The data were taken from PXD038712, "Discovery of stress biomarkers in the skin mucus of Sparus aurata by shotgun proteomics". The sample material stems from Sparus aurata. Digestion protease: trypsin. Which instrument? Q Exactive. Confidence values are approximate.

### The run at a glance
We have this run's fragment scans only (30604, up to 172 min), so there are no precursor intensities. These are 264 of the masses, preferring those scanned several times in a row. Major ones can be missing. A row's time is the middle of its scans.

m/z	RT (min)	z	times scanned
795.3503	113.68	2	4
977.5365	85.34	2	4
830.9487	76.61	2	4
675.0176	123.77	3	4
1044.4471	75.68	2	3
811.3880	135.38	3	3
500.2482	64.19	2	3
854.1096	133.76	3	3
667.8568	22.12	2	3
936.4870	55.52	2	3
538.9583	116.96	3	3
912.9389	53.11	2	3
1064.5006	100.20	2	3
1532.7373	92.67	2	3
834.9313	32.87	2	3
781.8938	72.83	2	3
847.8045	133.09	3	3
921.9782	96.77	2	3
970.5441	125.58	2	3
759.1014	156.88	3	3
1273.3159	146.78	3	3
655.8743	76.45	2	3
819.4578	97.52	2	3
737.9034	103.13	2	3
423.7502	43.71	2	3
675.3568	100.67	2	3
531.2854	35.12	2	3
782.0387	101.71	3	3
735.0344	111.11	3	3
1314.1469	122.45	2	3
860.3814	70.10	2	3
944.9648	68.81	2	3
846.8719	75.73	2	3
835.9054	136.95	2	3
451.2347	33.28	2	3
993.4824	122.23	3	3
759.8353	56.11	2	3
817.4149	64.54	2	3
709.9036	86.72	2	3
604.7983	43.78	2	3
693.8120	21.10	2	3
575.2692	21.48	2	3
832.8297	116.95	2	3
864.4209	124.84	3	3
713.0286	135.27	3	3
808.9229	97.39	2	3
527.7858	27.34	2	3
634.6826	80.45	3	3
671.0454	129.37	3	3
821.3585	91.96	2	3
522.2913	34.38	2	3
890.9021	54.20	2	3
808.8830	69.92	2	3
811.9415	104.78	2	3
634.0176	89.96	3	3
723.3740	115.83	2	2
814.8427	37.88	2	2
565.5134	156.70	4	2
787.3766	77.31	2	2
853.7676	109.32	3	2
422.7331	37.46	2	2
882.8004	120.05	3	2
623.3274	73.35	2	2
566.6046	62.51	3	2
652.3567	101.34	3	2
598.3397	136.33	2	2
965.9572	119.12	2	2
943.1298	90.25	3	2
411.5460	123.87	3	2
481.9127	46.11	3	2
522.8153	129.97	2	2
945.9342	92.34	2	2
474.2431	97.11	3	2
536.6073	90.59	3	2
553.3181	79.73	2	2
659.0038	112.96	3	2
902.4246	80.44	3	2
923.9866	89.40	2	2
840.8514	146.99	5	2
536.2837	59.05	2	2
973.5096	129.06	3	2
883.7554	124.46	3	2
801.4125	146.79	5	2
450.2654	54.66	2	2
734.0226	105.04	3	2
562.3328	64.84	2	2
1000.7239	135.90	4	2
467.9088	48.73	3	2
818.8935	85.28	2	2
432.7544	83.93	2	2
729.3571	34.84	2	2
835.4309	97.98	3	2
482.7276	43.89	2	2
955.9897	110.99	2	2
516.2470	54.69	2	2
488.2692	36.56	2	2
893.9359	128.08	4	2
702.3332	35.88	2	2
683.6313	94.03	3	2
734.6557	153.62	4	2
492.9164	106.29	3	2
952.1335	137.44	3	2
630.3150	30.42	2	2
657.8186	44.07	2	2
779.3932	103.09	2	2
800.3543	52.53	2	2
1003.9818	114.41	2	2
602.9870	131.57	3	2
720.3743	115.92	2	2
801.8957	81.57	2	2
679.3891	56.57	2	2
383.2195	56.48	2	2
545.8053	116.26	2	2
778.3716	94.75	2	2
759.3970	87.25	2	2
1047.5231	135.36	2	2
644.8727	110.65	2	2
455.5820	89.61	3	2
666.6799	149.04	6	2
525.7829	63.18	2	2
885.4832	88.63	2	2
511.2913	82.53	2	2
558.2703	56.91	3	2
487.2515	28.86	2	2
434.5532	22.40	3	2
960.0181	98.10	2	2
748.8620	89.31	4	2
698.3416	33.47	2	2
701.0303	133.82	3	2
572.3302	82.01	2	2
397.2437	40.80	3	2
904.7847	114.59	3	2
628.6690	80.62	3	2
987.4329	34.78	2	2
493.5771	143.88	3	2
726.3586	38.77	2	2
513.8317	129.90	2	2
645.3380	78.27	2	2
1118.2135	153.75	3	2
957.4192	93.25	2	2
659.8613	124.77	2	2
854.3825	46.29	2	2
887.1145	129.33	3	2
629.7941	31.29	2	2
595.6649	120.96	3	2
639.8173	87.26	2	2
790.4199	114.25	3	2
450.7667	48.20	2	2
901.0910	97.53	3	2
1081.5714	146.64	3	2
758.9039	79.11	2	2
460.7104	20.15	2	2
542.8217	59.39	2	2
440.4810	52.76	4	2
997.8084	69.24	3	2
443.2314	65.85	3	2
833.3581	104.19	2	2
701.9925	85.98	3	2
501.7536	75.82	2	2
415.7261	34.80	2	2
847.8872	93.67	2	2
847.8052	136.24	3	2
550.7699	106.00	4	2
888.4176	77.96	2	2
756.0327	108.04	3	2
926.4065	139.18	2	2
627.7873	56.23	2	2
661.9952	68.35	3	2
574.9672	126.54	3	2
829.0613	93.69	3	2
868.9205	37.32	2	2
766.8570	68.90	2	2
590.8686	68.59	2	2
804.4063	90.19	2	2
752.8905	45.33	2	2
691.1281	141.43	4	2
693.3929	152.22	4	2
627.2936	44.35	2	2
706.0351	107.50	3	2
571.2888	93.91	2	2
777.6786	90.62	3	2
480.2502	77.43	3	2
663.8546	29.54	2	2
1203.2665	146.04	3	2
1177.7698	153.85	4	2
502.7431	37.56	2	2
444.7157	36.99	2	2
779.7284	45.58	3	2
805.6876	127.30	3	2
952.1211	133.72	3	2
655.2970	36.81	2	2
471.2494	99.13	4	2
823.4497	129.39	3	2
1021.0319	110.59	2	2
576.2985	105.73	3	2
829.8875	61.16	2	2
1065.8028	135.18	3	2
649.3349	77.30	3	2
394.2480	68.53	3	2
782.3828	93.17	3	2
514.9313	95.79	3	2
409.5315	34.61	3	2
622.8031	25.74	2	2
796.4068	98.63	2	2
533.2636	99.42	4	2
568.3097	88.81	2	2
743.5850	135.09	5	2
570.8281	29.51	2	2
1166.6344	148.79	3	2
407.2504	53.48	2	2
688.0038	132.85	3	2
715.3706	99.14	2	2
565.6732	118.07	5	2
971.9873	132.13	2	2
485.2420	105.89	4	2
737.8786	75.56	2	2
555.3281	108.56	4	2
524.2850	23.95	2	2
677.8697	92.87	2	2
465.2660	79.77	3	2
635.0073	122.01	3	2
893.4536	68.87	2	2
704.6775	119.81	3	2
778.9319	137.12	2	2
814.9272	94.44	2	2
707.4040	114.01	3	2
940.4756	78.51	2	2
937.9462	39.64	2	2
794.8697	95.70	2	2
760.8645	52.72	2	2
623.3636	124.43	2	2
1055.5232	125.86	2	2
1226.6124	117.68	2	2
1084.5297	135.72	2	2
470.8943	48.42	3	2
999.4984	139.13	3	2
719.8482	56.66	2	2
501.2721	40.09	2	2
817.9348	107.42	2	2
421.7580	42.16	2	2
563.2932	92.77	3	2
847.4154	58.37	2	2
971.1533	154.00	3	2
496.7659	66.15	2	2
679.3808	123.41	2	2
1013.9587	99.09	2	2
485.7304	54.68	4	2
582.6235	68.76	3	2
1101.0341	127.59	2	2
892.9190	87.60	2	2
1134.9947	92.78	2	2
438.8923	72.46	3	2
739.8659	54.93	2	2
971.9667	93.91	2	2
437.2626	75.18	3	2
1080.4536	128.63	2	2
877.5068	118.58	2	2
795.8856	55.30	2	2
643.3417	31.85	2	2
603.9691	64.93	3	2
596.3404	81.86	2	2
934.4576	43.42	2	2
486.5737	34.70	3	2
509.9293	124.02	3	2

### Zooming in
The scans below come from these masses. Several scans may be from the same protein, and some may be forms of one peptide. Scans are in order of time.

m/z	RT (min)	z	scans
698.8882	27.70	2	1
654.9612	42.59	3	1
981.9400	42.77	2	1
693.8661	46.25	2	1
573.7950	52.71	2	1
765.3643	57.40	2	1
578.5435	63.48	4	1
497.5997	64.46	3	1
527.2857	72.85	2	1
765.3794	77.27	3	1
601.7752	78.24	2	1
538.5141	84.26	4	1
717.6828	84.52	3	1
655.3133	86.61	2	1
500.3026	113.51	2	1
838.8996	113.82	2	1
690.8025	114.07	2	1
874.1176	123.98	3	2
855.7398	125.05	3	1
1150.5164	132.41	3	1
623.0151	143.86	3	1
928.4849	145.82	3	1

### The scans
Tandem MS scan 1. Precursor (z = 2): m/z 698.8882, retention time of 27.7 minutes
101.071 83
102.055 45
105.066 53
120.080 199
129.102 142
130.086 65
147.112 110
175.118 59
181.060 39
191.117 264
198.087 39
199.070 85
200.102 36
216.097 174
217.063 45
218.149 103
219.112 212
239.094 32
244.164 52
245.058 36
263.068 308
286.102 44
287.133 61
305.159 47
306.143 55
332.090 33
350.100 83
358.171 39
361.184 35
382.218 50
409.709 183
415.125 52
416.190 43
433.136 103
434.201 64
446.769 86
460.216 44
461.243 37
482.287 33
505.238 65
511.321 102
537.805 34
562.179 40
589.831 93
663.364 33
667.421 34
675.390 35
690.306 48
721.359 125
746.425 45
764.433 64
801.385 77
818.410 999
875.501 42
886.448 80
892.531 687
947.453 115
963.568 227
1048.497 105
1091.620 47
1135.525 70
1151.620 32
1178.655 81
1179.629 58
Best candidate: AFSQAPQRPPVAK (high)
Protein: Microtubule-associated protein RP/EB family member 1 (MAPRE1, A0A671Z0T7)
Peak identities:
101.071,Imm-Q
120.080,Imm-F
129.102,y1-H2O
130.086,y1-NH3
147.112,y1
191.117,a2
198.087,int. SQ-H2O
200.102,int. QA
216.097,int. SQ
218.149,y2
219.112,b2
287.133,int. SQA
306.143,b3
382.218,int. PQR
416.190,b4-H2O
434.201,b4
446.769,y8 2+
482.287,y9 2+
505.238,b5
511.321,y5
537.805,y10-NH3 2+
589.831,y11 2+
663.364,y12 2+
667.421,y6
675.390,int. PQRPPV
875.501,y8-NH3
886.448,b8
892.531,y8
963.568,y9
1091.620,y10
1151.620,a11
1178.655,y11
1179.629,b11

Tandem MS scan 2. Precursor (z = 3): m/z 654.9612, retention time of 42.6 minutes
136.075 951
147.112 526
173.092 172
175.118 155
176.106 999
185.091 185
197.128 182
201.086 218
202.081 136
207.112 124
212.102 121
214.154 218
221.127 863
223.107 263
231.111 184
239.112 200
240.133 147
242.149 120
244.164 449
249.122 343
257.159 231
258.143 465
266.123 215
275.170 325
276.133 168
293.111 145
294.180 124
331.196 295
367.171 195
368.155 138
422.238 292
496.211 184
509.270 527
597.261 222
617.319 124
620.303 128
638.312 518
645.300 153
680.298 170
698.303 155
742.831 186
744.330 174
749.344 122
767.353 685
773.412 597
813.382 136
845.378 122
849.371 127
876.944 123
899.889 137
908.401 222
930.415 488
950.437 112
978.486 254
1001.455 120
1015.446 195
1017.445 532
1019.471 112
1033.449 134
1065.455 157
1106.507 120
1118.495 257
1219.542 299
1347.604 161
Best candidate: FTETHQTTSYEESFQK (high)
Protein: Uncharacterized LOC115591284 (LOC115591284, A0A671UTC1)
Peak identities:
136.075,Imm-Y
147.112,y1
221.127,a2
231.111,b2-H2O
239.112,int. TH
249.122,b2
257.159,y2-H2O
258.143,y2-NH3
266.123,int. HQ
275.170,y2
276.133,int. FQ
293.111,int. YE
367.171,int. THQ
368.155,int. ETH
422.238,y3
496.211,int. ETHQ
509.270,y4
620.303,y5-H2O
638.312,y5
742.831,y12 2+
744.330,b6
749.344,y6-H2O
767.353,y6
845.378,b7
849.371,y14-NH3 2+
908.401,y15 2+
930.415,y7
1015.446,b9-H2O
1017.445,y8
1033.449,b9
1118.495,y9
1219.542,y10
1347.604,y11

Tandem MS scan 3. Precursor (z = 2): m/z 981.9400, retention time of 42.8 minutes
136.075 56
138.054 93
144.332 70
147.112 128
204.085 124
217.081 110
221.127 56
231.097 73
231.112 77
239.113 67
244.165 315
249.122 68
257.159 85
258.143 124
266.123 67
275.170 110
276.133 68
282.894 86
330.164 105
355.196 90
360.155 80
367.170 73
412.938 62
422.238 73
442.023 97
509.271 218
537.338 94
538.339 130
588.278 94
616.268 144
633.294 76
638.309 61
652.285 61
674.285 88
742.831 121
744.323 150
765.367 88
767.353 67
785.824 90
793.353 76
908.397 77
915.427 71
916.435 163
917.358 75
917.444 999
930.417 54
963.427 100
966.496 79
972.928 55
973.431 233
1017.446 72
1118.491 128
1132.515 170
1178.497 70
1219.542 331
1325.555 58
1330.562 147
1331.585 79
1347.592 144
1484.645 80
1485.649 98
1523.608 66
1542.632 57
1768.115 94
The same neutral mass as scan 2, in a different charge state and at about the same time. The peaks in common include scan 2's y6, y7, y8, y9, y10, y11, y12 2+ and y15 2+.
Best candidate: FTETHQTTSYEESFQK (high)
Protein: Uncharacterized LOC115591284 (LOC115591284, A0A671UTC1)
Peak identities:
136.075,Imm-Y
147.112,y1
217.081,int. ES
221.127,a2
231.097,int. TE
231.112,b2-H2O
239.113,int. TH
249.122,b2
257.159,y2-H2O
258.143,y2-NH3
266.123,int. HQ
275.170,y2
276.133,int. FQ
360.155,b3-H2O
367.170,int. THQ
422.238,y3
509.271,y4
588.278,a5
616.268,b5
638.309,y5
742.831,y12 2+
744.323,b6
767.353,y6
793.353,y13 2+
908.397,y15 2+
930.417,y7
972.928,prec-H2O 2+
1017.446,y8
1118.491,y9
1178.497,b10-H2O
1219.542,y10
1325.555,b11
1330.562,y11-NH3
1347.592,y11
1484.645,y12
1485.649,y12 13C
1523.608,b13-H2O

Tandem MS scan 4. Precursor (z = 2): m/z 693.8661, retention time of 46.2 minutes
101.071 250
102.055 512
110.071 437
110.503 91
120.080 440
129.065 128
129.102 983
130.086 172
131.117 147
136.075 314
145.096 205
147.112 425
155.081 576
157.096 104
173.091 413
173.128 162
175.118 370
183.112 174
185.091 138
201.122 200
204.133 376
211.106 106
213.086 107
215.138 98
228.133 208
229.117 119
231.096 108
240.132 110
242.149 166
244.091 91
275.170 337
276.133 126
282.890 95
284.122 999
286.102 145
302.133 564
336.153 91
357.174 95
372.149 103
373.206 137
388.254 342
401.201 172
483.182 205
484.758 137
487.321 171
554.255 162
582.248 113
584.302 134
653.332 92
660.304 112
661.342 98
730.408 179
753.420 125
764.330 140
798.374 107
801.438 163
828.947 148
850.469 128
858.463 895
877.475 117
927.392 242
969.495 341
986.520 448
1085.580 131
Best candidate: ATEVQGANEVLAGK (high)
Protein: Thyroid hormone receptor interactor 11 (TRIP11, A0A671X5V3)
Peak identities:
101.071,Imm-Q
102.055,Imm-E
129.065,int. GA
129.102,y1-H2O
130.086,y1-NH3
145.096,a2
147.112,y1
155.081,b2-H2O
173.091,b2
201.122,int. EV-CO
204.133,y2
211.106,int. EV-H2O
213.086,int. TE-H2O
228.133,int. VQ
229.117,int. EV
231.096,int. TE
242.149,int. LAG
244.091,int. NE
275.170,y3
284.122,b3-H2O
302.133,b3
357.174,int. EVQ
372.149,int. GANE
373.206,a4
388.254,y4
401.201,b4
484.758,y10-H2O 2+
487.321,y5
730.408,y7
801.438,y8
858.463,y9
969.495,y10-NH3
986.520,y10
1085.580,y11

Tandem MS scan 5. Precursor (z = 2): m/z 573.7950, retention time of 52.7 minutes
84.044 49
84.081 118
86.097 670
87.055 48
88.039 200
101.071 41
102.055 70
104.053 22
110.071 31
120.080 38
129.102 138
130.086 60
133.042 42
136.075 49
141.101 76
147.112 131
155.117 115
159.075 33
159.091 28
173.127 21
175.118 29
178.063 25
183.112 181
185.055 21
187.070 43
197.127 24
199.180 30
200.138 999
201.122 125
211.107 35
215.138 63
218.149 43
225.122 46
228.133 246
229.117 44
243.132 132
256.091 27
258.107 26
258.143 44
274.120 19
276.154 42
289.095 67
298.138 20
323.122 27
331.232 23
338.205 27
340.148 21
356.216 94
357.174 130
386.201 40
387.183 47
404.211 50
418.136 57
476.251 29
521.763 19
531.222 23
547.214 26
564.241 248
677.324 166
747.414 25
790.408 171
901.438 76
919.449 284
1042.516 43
Best candidate: NIELIC[+57.0215]QEK (high)
Protein: Microtubule-associated protein RP/EB family member 1 (MAPRE1, A0A671Z0T7)
Peak identities:
84.044,Imm-E-H2O
84.081,Imm-K-NH3
86.097,Imm-L/I
87.055,a1
101.071,Imm-Q
102.055,Imm-E
129.102,y1-H2O
130.086,y1-NH3
133.042,Imm-C(cam)
147.112,y1
200.138,a2
211.107,b2-NH3
215.138,int. IE-CO
225.122,int. IE-H2O
228.133,b2
243.132,int. IE
258.107,int. QE
258.143,y2-H2O
274.120,int. IC[+57.0215]
276.154,y2
289.095,int. C[+57.0215]Q
338.205,int. IEL-H2O
340.148,b3-NH3
356.216,int. IEL
357.174,b3
386.201,y3-H2O
387.183,y3-NH3
404.211,y3
418.136,int. C[+57.0215]QE
531.222,int. IC[+57.0215]QE
547.214,y4-NH3
564.241,y4
677.324,y5
790.408,y6
901.438,y7-H2O
919.449,y7

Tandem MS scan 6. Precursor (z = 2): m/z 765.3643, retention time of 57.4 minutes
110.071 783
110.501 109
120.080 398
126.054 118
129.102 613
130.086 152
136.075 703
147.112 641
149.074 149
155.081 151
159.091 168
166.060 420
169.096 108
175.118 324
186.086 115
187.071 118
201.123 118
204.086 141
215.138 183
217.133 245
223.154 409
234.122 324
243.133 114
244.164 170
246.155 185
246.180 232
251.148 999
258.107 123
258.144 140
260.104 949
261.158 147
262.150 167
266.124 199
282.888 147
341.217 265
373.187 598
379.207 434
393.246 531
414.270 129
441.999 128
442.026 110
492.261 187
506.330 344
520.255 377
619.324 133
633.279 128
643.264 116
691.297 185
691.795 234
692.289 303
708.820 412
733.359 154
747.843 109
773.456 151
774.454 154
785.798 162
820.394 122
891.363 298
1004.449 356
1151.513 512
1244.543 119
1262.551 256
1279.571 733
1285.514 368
Best candidate: LHQFLEEEEEAR (high)
Protein: Nuclear factor 7, brain-like (LOC115596144, A0A671WF39)
Peak identities:
110.071,Imm-H
120.080,Imm-F
175.118,y1
223.154,a2
246.155,y2
251.148,b2
379.207,b3
633.279,y5
708.820,y11 2+
891.363,y7
1004.449,y8
1151.513,y9
1262.551,y10-NH3
1279.571,y10

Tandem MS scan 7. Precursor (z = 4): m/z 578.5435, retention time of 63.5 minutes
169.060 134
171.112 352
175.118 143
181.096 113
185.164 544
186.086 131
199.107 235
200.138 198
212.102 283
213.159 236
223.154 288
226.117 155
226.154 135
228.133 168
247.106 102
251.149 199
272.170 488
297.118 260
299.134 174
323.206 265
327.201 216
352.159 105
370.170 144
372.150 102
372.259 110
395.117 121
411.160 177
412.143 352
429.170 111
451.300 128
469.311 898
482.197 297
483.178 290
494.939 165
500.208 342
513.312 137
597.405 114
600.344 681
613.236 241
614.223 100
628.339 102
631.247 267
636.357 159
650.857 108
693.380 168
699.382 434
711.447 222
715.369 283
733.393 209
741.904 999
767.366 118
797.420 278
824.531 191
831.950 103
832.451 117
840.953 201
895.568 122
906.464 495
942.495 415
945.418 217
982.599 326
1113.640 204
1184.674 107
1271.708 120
Best candidate: QGQDAMPTPNSAMSALNKPPKK (high)
Protein: Microtubule-associated protein RP/EB family member 1 (MAPRE1, A0A671Z0T7)
Peak identities:
169.060,b2-NH3
171.112,int. PT-CO
181.096,int. PT-H2O
186.086,b2
199.107,int. PT
200.138,int. LN-CO
212.102,int. PN
226.154,int. KP
228.133,int. LN
297.118,b3-NH3
299.134,int. PNS
323.206,int. KPP
370.170,int. PNSA
372.150,int. GQDA
372.259,y3
411.160,b4-H2O
412.143,b4-NH3
429.170,b4
451.300,y4-H2O
469.311,y4
482.197,b5-H2O
483.178,b5-NH3
494.939,y14 3+
500.208,b5
597.405,y5
613.236,b6-H2O
614.223,b6-NH3
631.247,b6
636.357,y12 2+
693.380,y13 2+
711.447,y6
733.393,y14-NH3 2+
741.904,y14 2+
824.531,y7
831.950,y16-H2O 2+
832.451,y16-H2O 2+ 13C
840.953,y16 2+
895.568,y8
982.599,y9
1113.640,y10
1184.674,y11
1271.708,y12

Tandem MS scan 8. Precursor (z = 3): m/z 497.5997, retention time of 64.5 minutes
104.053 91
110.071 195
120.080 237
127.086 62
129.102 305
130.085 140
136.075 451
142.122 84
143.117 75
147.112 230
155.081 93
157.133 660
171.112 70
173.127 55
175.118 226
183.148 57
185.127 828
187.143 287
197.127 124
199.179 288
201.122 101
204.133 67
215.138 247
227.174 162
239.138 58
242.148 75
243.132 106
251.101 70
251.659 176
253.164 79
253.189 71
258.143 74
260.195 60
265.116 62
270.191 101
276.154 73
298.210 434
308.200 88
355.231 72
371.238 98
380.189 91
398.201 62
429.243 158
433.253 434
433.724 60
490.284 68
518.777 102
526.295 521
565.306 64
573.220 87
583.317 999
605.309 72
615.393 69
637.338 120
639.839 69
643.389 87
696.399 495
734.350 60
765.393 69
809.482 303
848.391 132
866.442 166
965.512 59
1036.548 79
Best candidate: LRYPINEDTLEK (high)
Protein: 1-phosphatidylinositol 4,5-bisphosphate phosphodiesterase gamma (PLCG1, A0A671WFK0)
Peak identities:
127.086,b2-NH3 2+
129.102,y1-H2O
130.085,y1-NH3
136.075,Imm-Y
147.112,y1
253.164,b2-NH3
258.143,y2-H2O
270.191,b2
276.154,y2
433.253,b3
490.284,y4
605.309,y5
615.393,a5
643.389,b5
734.350,y6
848.391,y7
Likely also present: AILLGPPGAGK (2+, m/z 497.31): b2 185.127, y2 204.133, b3 298.210, y5 429.243, y6 526.295, y7 583.317, y8 696.399, y9 809.482

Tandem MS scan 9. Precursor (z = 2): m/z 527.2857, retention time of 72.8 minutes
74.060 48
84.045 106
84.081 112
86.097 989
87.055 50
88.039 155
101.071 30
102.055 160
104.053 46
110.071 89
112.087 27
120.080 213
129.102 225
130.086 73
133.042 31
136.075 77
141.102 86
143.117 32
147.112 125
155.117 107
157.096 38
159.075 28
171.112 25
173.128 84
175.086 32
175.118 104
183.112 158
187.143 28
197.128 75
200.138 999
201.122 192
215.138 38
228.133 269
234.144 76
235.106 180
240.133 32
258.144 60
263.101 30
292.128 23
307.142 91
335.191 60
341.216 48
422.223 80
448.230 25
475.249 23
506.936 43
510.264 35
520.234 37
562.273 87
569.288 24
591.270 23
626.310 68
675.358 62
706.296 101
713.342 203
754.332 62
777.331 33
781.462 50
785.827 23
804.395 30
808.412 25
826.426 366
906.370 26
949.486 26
Best candidate: NILSGFSTSK (fairly high)
Protein: m7GpppX diphosphatase (DCPS, A0A671Y491)
Peak identities:
74.060,Imm-T
84.081,Imm-K-NH3
86.097,Imm-L/I
87.055,a1
120.080,Imm-F
129.102,y1-H2O
130.086,y1-NH3
147.112,y1
173.128,int. LS-CO
183.112,int. LS-H2O
200.138,a2
201.122,int. LS
228.133,b2
234.144,y2
235.106,int. FS
240.133,int. LSG-H2O
258.144,int. LSG
292.128,int. SGF
335.191,y3
341.216,b3
422.223,y4
569.288,y5
626.310,y6
713.342,y7
808.412,y8-H2O
826.426,y8

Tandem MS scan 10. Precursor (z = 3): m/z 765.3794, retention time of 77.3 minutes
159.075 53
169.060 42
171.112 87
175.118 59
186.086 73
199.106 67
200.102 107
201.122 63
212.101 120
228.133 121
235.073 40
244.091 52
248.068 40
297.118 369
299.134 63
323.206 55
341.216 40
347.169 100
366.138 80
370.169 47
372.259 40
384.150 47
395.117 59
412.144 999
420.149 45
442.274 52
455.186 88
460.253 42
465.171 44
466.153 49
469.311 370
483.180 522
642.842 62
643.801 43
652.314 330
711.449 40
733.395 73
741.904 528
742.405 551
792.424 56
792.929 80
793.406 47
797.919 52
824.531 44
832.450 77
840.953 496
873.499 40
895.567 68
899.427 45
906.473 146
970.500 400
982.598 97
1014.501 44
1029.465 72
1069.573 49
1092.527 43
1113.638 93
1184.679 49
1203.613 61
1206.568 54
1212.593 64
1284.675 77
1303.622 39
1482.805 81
Compared with scan 7, this peptide measures about 17.03 Da lighter. The peaks in common include scan 7's y6, y7, y8, y9, y10, y11, y14 2+ and y16 2+. Shifted by that mass: that scan's b2 to 169.060, b4 to 412.144, b5 to 483.180.
Best candidate: [-17.0265]-QGQDAMPTPNSAMSALNKPPKK (high)
Protein: Microtubule-associated protein RP/EB family member 1 (MAPRE1, A0A671Z0T7)
Peak identities:
159.075,int. SA
169.060,b2
171.112,int. PT-CO
186.086,int. GQ
199.106,int. PT
212.101,int. PN
228.133,int. LN
244.091,int. QD
297.118,b3
299.134,int. PNS
323.206,int. KPP
370.169,int. PNSA
372.259,y3
384.150,a4
395.117,b4-NH3
412.144,b4
455.186,a5
465.171,b5-H2O
466.153,b5-NH3
469.311,y4
483.180,b5
711.449,y6
733.395,y14-NH3 2+
741.904,y14 2+
742.405,y14 2+ 13C
792.424,y15 2+
792.929,y15 2+ 13C
824.531,y7
840.953,y16 2+
895.567,y8
906.473,y17 2+
982.598,y9
1113.638,y10
1184.679,y11
1482.805,y14

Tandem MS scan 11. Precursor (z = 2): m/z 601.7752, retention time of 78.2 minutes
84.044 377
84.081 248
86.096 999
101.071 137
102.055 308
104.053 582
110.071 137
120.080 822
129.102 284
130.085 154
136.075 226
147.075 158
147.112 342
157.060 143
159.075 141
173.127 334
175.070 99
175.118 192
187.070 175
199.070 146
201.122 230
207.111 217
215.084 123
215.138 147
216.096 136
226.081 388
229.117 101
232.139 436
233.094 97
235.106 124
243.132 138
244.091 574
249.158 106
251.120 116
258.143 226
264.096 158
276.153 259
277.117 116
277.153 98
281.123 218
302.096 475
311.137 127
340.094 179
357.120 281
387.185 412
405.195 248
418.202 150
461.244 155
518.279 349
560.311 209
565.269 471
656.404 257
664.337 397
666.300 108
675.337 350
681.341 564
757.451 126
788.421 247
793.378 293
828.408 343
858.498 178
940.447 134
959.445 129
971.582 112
Best candidate: ENMFYIEEK (high)
Protein: Uncharacterized LOC115591284 (LOC115591284, A0A671UTC1)
Peak identities:
84.044,Imm-E-H2O
84.081,Imm-K-NH3
86.096,Imm-L/I
102.055,a1
104.053,Imm-M
120.080,Imm-F
129.102,y1-H2O
130.085,y1-NH3
136.075,Imm-Y
147.112,y1
215.138,int. IE-CO
216.096,a2
226.081,b2-H2O
243.132,int. IE
244.091,b2
249.158,int. YI-CO
258.143,y2-H2O
276.153,y2
277.153,int. YI
311.137,int. FY
357.120,b3-H2O
387.185,y3-H2O
405.195,y3
518.279,y4
681.341,y5
828.408,y6
959.445,y7
Likely also present: DADLLDVGQTR (2+, m/z 601.80): y1 175.118, b2 187.070, b3 302.096, y4 461.244, y5 560.311, y6 675.337, y7 788.421

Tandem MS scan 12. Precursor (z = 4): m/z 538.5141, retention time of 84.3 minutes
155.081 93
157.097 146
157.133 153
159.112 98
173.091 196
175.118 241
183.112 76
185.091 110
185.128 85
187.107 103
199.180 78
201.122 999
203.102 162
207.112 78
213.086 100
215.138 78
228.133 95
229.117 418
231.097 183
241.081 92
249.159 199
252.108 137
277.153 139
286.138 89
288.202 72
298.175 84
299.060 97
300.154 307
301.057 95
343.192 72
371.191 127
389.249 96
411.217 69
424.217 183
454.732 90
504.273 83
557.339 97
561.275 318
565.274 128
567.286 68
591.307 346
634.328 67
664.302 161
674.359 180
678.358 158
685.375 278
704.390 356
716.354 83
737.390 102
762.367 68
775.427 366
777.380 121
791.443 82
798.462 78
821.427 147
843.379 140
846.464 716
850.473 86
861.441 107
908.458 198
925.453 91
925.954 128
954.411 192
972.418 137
Best candidate: ATEEELRAEDVSFLHNYK (fairly high)
Protein: Nuclear factor 7, brain-like (LOC115596144, A0A671WF39)
Peak identities:
155.081,b2-H2O
173.091,b2
411.217,y6 2+
424.217,y3
454.732,y7 2+
561.275,y4
674.359,y5
821.427,y6
908.458,y7
925.453,y15 2+
925.954,y15 2+ 13C
Likely also present: DIAALSDTIR (2+, m/z 537.79): y1 175.118, b2 229.117, y2 288.202, b3 300.154, b4 371.191, y3 389.249, y4 504.273, y5 591.307, y6 704.390, y7 775.427, y8 846.464

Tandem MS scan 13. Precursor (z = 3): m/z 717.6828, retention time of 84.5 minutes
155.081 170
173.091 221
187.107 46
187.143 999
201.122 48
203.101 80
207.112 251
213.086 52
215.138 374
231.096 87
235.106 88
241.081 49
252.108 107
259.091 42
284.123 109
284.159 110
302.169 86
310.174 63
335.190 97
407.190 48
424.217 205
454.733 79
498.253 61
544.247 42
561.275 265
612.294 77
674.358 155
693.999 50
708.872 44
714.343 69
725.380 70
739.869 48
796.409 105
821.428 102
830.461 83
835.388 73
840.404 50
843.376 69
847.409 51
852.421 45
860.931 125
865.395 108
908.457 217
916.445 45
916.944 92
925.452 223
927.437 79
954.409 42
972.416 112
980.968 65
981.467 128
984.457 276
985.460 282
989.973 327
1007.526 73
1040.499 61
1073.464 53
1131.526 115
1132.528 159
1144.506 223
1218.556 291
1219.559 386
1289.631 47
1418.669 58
The same neutral mass as scan 12, at another charge and at about the same time. Recurring here: that scan's b2, y3, y4, y5, y6, y7, y7 2+ and y15 2+.
Best candidate: ATEEELRAEDVSFLHNYK (high)
Protein: Nuclear factor 7, brain-like (LOC115596144, A0A671WF39)
Peak identities:
155.081,b2-H2O
173.091,b2
284.123,b3-H2O
310.174,y2
407.190,y3-NH3
424.217,y3
454.733,y7 2+
544.247,y4-NH3
561.275,y4
674.358,y5
693.999,y17 3+
739.869,y12 2+
796.409,y13 2+
821.428,y6
852.421,y14-NH3 2+
860.931,y14 2+
908.457,y7
916.445,y15-H2O 2+
916.944,y15-NH3 2+
925.452,y15 2+
980.968,y16-H2O 2+
981.467,y16-NH3 2+
989.973,y16 2+
1007.526,y8
1040.499,y17 2+
1144.506,b10
Likely also present: TLSFGSDLNYSTK (2+, m/z 716.85): b2 215.138, b3 302.169, y3 335.190, y4 498.253, y5 612.294, y6 725.380, y7 840.404, y8 927.437, y9 984.457, y10 1131.526, y11 1218.556

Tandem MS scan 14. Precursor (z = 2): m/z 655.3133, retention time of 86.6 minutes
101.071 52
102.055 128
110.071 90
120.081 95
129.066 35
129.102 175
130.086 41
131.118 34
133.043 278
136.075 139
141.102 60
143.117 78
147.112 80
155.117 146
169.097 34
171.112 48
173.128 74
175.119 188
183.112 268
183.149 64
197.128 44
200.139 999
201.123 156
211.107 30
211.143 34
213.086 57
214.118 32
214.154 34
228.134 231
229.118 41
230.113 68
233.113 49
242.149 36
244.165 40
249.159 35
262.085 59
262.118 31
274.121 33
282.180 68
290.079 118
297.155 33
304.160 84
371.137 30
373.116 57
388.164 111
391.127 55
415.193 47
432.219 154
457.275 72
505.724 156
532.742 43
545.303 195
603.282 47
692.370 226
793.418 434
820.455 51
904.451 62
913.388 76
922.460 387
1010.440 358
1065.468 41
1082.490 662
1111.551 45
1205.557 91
Best candidate: NLC[+57.0215]ETFLQER (high)
Protein: Nuclear factor 7, brain-like (LOC115596144, A0A671WF39)
Peak identities:
101.071,Imm-Q
102.055,Imm-E
120.081,Imm-F
133.043,Imm-C(cam)
175.119,y1
200.139,a2
211.107,b2-NH3
214.154,int. LQ-CO
228.134,b2
242.149,int. LQ
262.085,int. C[+57.0215]E-CO
274.121,int. LC[+57.0215]
290.079,int. C[+57.0215]E
304.160,y2
371.137,b3-NH3
373.116,int. C[+57.0215]ET-H2O
388.164,b3
391.127,int. C[+57.0215]ET
415.193,y3-NH3
432.219,y3
532.742,y8-H2O 2+
545.303,y4
692.370,y5
793.418,y6
904.451,y7-H2O
922.460,y7
1065.468,y8-NH3
1082.490,y8

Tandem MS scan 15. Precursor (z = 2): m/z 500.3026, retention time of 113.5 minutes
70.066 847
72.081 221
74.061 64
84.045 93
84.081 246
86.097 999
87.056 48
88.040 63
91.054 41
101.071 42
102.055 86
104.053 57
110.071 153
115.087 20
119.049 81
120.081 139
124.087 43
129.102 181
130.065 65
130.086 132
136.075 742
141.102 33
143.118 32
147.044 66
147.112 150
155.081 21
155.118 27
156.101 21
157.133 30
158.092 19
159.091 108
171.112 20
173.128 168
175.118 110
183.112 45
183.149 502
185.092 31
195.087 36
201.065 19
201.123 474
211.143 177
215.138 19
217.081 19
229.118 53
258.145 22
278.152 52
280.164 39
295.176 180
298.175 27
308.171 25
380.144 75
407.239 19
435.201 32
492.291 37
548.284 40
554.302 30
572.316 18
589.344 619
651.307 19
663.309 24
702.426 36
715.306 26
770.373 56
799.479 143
Best candidate: LSPLPGFLR (high)
Protein: Poly [ADP-ribose] polymerase (LOC115581324, A0A671UDR1)
Peak identities:
70.066,Imm-P
86.097,Imm-L/I
120.081,Imm-F
155.081,int. PG
158.092,y1-NH3
173.128,a2
175.118,y1
183.112,b2-H2O
183.149,int. PL-CO
185.092,int. SP
201.123,b2
211.143,int. PL
280.164,b3-H2O
295.176,y5 2+
298.175,b3
492.291,y4
572.316,y5-NH3
589.344,y5
702.426,y6
799.479,y7

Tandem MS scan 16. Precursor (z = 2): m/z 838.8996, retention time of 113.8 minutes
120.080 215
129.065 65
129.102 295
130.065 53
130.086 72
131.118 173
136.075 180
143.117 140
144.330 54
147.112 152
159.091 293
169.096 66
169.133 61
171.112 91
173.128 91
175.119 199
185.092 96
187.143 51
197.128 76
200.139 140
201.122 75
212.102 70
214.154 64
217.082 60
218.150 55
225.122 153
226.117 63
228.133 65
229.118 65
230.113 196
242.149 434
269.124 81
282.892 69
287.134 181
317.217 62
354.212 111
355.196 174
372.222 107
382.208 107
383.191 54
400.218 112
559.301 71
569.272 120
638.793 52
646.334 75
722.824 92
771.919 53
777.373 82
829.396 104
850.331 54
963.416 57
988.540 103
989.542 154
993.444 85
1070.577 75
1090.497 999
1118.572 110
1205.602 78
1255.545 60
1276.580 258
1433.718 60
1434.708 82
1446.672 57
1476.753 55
Best candidate: QTGIWPSEMSPVGMR as its M+1 isotope (high)
Protein: Uncharacterized LOC115591284 (LOC115591284, A0A671UTC1)
Peak identities:
143.117,int. GI-CO
159.091,Imm-W
169.133,int. PV-CO
171.112,int. GI
175.119,y1
185.092,int. PS
197.128,int. PV
212.102,b2-H2O
217.082,int. SE
230.113,b2
269.124,b3-H2O
287.134,b3
372.222,a4
382.208,b4-H2O
383.191,b4-NH3
400.218,b4
559.301,y5
569.272,b5-NH3
638.793,y11 2+
646.334,y6
777.373,y7
829.396,prec-H2O 2+
993.444,y9
1090.497,y10
1276.580,y11
1446.672,y13

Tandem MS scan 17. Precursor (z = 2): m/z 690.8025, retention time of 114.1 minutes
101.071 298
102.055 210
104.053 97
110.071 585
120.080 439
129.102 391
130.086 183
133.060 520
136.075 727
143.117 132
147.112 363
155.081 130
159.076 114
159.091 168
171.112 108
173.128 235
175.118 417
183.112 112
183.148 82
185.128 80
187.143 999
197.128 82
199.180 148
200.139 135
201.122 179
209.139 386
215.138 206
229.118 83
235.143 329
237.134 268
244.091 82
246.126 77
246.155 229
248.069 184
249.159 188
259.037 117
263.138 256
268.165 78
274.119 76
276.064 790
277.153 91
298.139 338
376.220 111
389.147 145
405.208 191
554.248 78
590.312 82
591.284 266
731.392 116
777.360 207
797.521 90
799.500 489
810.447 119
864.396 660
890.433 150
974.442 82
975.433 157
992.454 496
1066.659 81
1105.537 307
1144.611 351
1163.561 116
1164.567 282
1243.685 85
Best candidate: DC[+57.0215]LQSWWTER (high)
Protein: a variant or close relative of Nuclear factor 7, brain-like (LOC115596144, A0A671WF39)
Peak identities:
101.071,Imm-Q
102.055,Imm-E
159.091,Imm-W
175.118,y1
248.069,a2
276.064,b2
389.147,b3
405.208,y3
591.284,y4
777.360,y5
864.396,y6
974.442,y7-H2O
975.433,y7-NH3
992.454,y7
1105.537,y8

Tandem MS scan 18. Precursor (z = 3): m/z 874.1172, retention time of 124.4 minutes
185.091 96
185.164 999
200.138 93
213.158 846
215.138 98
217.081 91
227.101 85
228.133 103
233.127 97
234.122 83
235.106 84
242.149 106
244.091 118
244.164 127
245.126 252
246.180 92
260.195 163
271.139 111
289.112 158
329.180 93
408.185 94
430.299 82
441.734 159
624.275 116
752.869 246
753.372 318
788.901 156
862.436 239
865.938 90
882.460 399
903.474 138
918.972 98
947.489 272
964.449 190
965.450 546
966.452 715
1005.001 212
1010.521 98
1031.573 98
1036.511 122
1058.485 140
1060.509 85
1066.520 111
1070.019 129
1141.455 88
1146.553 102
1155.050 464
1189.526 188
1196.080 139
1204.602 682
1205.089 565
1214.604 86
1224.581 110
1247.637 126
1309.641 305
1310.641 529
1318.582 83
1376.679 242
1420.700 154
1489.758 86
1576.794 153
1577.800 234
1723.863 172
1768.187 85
Best candidate: IVVGNEDGLFSIETDKETNEGILK (high)
Protein: Uncharacterized LOC115591284 (LOC115591284, A0A671UTC1)
Peak identities:
185.164,a2
213.158,b2
217.081,int. TD
235.106,int. FS
244.091,int. NE
260.195,y2
271.139,int. VGN
430.299,y4
788.901,y14 2+
862.436,y15 2+
903.474,y8
918.972,y16 2+
947.489,y17 2+
1005.001,y18 2+
1031.573,y9
1060.509,y19-H2O 2+
1155.050,y21 2+
1196.080,y22-NH3 2+
1247.637,y11
1376.679,y12
1489.758,y13
1576.794,y14
1577.800,y14 13C
1723.863,y15

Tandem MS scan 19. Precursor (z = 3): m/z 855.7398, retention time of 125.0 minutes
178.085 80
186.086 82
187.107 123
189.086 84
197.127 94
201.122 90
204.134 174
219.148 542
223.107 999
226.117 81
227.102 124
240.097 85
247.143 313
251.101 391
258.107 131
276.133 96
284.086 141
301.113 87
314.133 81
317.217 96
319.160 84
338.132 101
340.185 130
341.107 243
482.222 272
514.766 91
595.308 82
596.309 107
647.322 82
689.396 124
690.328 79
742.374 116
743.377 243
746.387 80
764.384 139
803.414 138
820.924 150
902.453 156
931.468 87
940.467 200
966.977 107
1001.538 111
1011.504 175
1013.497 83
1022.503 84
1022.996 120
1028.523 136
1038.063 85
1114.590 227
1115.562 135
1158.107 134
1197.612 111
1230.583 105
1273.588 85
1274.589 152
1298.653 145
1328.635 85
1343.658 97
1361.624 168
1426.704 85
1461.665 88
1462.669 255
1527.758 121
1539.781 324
Best candidate: GNEGFQEYLTQTSVAHLEEDAVK (high)
Protein: Uncharacterized LOC115591284 (LOC115591284, A0A671UTC1)
Peak identities:
284.086,b3-NH3
301.113,b3
317.217,y3
341.107,b4-NH3
690.328,y6
764.384,y14 2+
803.414,y7
820.924,y15 2+
902.453,y16 2+
940.467,y8
966.977,y17 2+
1011.504,y9
1022.503,y18-NH3 2+
1022.996,y18-NH3 2+ 13C
1197.612,y11
1298.653,y12
1426.704,y13
1527.758,y14

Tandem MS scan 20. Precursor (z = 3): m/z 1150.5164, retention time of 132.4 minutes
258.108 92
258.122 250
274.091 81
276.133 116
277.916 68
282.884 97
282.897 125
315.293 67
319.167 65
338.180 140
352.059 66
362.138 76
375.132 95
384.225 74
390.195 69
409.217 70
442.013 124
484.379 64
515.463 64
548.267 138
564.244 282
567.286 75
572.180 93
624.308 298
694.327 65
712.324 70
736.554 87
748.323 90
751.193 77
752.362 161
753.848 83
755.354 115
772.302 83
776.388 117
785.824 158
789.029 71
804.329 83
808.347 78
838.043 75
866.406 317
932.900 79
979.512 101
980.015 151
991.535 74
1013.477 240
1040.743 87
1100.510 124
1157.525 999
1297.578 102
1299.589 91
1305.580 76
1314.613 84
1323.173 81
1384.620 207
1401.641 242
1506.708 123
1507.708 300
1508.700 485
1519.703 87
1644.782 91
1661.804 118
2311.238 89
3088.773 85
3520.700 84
Best candidate: FQETNQSLTEMDNSYFLSR[+0.9840]GSFNQGSAAYR (low)
Protein: Uncharacterized LOC115591284 (LOC115591284, A0A671UTC1), if the peptide is right
Peak identities:
258.108,int. QE
258.122,b2-H2O
276.133,b2
338.180,y2
362.138,int. TEM
409.217,y3
567.286,y5
624.308,y6
748.323,b6
752.362,y7
866.406,y8
1013.477,y9
1100.510,y10
1157.525,y11
1297.578,y12-NH3
1299.589,y23-NH3 2+
1314.613,y12
1384.620,y13-NH3
1401.641,y13
1644.782,y15-NH3
1661.804,y15

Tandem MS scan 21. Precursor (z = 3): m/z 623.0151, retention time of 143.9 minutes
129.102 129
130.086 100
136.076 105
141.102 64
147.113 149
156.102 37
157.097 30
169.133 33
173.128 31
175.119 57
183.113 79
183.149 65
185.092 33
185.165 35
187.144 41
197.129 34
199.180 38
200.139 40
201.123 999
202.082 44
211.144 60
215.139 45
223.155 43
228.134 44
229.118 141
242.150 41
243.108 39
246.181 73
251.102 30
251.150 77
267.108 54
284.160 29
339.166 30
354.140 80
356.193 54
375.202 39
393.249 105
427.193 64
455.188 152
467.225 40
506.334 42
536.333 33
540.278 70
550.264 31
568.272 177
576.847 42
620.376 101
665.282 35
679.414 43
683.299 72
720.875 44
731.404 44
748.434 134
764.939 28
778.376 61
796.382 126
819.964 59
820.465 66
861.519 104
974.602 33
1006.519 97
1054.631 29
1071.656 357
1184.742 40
Best candidate: DLTSEHLPLLQNIFVK (high)
Protein: m7GpppX diphosphatase (DCPS, A0A671Y491)
Peak identities:
129.102,y1-H2O
130.086,y1-NH3
147.113,y1
183.149,int. LP-CO
187.144,int. LT-CO
197.129,y3 2+
200.139,int. NI-CO
201.123,a2
211.144,int. LP
215.139,int. LT
223.155,int. HL-CO
228.134,int. NI
229.118,b2
242.150,int. LQ
243.108,int. QN
246.181,y2
251.150,int. HL
267.108,int. EH
354.140,int. SEH
356.193,int. LQN
375.202,int. NIF
393.249,y3
455.188,int. TSEH
467.225,int. SEHL
506.334,y4
536.333,y9 2+
620.376,y5
679.414,int. PLLQNI
683.299,b6
731.404,y6-NH3
748.434,y6
778.376,b7-H2O
796.382,b7
819.964,y14 2+
820.465,y14 2+ 13C
861.519,y7
974.602,y8
1006.519,b9
1054.631,y9-NH3
1071.656,y9
1184.742,y10

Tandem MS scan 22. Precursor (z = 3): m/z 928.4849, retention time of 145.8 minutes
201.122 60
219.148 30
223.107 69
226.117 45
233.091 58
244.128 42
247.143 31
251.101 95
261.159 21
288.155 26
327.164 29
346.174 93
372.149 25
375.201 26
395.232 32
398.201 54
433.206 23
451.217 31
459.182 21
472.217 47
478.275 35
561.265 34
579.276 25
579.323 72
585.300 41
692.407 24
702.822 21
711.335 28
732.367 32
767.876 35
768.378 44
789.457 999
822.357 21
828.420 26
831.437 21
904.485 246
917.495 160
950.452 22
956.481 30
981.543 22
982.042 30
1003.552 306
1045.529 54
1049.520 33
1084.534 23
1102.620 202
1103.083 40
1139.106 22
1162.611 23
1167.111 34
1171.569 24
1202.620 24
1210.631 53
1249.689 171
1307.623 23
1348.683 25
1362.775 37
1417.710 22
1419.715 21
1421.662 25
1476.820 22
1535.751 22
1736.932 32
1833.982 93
Best candidate: YSLSGAGADKPPYNLFVVDPITGFVR (high)
Protein: Uncharacterized LOC115591284 (LOC115591284, A0A671UTC1)
Peak identities:
201.122,int. SL
219.148,int. FV-CO
223.107,a2
233.091,b2-H2O
244.128,int. DK
247.143,int. FV
251.101,b2
261.159,int. LF
288.155,int. SLS
346.174,b3-H2O
375.201,int. NLF
395.232,y7 2+
433.206,b4-H2O
451.217,b4
472.217,int. PPYN
478.275,y4
561.265,b6-H2O
579.276,b6
579.323,y5
585.300,int. PPYNL
692.407,y6
702.822,b14-NH3 2+
711.335,b14 2+
732.367,int. PPYNLF
767.876,b15 2+
768.378,b15 2+ 13C
789.457,y7
822.357,b9
904.485,y8
917.495,y16 2+
950.452,b10
981.543,y17 2+
982.042,y17 2+ 13C
1003.552,y9
1102.620,y10
1167.111,y22 2+
1210.631,y23 2+
1249.689,y11
1307.623,b13
1362.775,y12
1421.662,b14
1476.820,y13
1736.932,y15
1833.982,y16

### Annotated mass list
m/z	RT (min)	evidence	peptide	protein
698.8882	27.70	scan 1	AFSQAPQRPPVAK	MAPRE1
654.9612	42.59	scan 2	FTETHQTTSYEESFQK	Uncharacterized LOC115591284 (A0A671UTC1)
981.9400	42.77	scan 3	FTETHQTTSYEESFQK	Uncharacterized LOC115591284 (A0A671UTC1)
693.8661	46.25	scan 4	ATEVQGANEVLAGK	TRIP11
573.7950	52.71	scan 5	NIELIC[+57.0215]QEK	MAPRE1
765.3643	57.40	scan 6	LHQFLEEEEEAR	Nuclear factor 7, brain-like (A0A671WF39)
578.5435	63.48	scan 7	QGQDAMPTPNSAMSALNKPPKK	MAPRE1
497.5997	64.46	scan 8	LRYPINEDTLEK	PLCG1
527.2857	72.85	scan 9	NILSGFSTSK	DCPS
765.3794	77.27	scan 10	[-17.0265]-QGQDAMPTPNSAMSALNKPPKK	MAPRE1
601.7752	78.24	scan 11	ENMFYIEEK	Uncharacterized LOC115591284 (A0A671UTC1)
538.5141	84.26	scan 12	ATEEELRAEDVSFLHNYK	Nuclear factor 7, brain-like (A0A671WF39)
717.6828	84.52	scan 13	ATEEELRAEDVSFLHNYK	Nuclear factor 7, brain-like (A0A671WF39)
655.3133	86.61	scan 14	NLC[+57.0215]ETFLQER	Nuclear factor 7, brain-like (A0A671WF39)
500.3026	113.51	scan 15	LSPLPGFLR	Poly [ADP-ribose] polymerase (A0A671UDR1)
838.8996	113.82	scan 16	QTGIWPSEMSPVGMR as its M+1 isotope	Uncharacterized LOC115591284 (A0A671UTC1)
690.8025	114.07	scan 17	DC[+57.0215]LQSWWTER	a variant or close relative of Nuclear factor 7, brain-like (A0A671WF39)
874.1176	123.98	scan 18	IVVGNEDGLFSIETDKETNEGILK	Uncharacterized LOC115591284 (A0A671UTC1)
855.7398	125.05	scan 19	GNEGFQEYLTQTSVAHLEEDAVK	Uncharacterized LOC115591284 (A0A671UTC1)
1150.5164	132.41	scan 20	FQETNQSLTEMDNSYFLSR[+0.9840]GSFNQGSAAYR (only a guess)	Uncharacterized LOC115591284 (A0A671UTC1), if the peptide is right
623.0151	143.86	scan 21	DLTSEHLPLLQNIFVK	DCPS
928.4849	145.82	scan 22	YSLSGAGADKPPYNLFVVDPITGFVR	Uncharacterized LOC115591284 (A0A671UTC1)

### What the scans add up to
- Scans 1, 5, 7 and 10: 3 peptides of Microtubule-associated protein RP/EB family member 1 (MAPRE1, A0A671Z0T7). These scans cover residues 131-165 and 217-225 of its 258 residues.
- Scans 2, 3, 11, 16, 18, 19 and 22: 6 peptides of Uncharacterized LOC115591284 (LOC115591284, A0A671UTC1). These scans cover residues 74-99, 194-202, 297-320, 831-846, 1408-1422 and 1510-1532 of its 2029 residues. Scan 20 may belong here too.
- Scans 6, 12, 13, 14 and 17: 4 peptides of Nuclear factor 7, brain-like (LOC115596144, A0A671WF39) or of its close relatives.
- Scans 9 and 21: 2 peptides of m7GpppX diphosphatase (DCPS, A0A671Y491). These scans cover residues 44-53 and 226-241 of its 331 residues.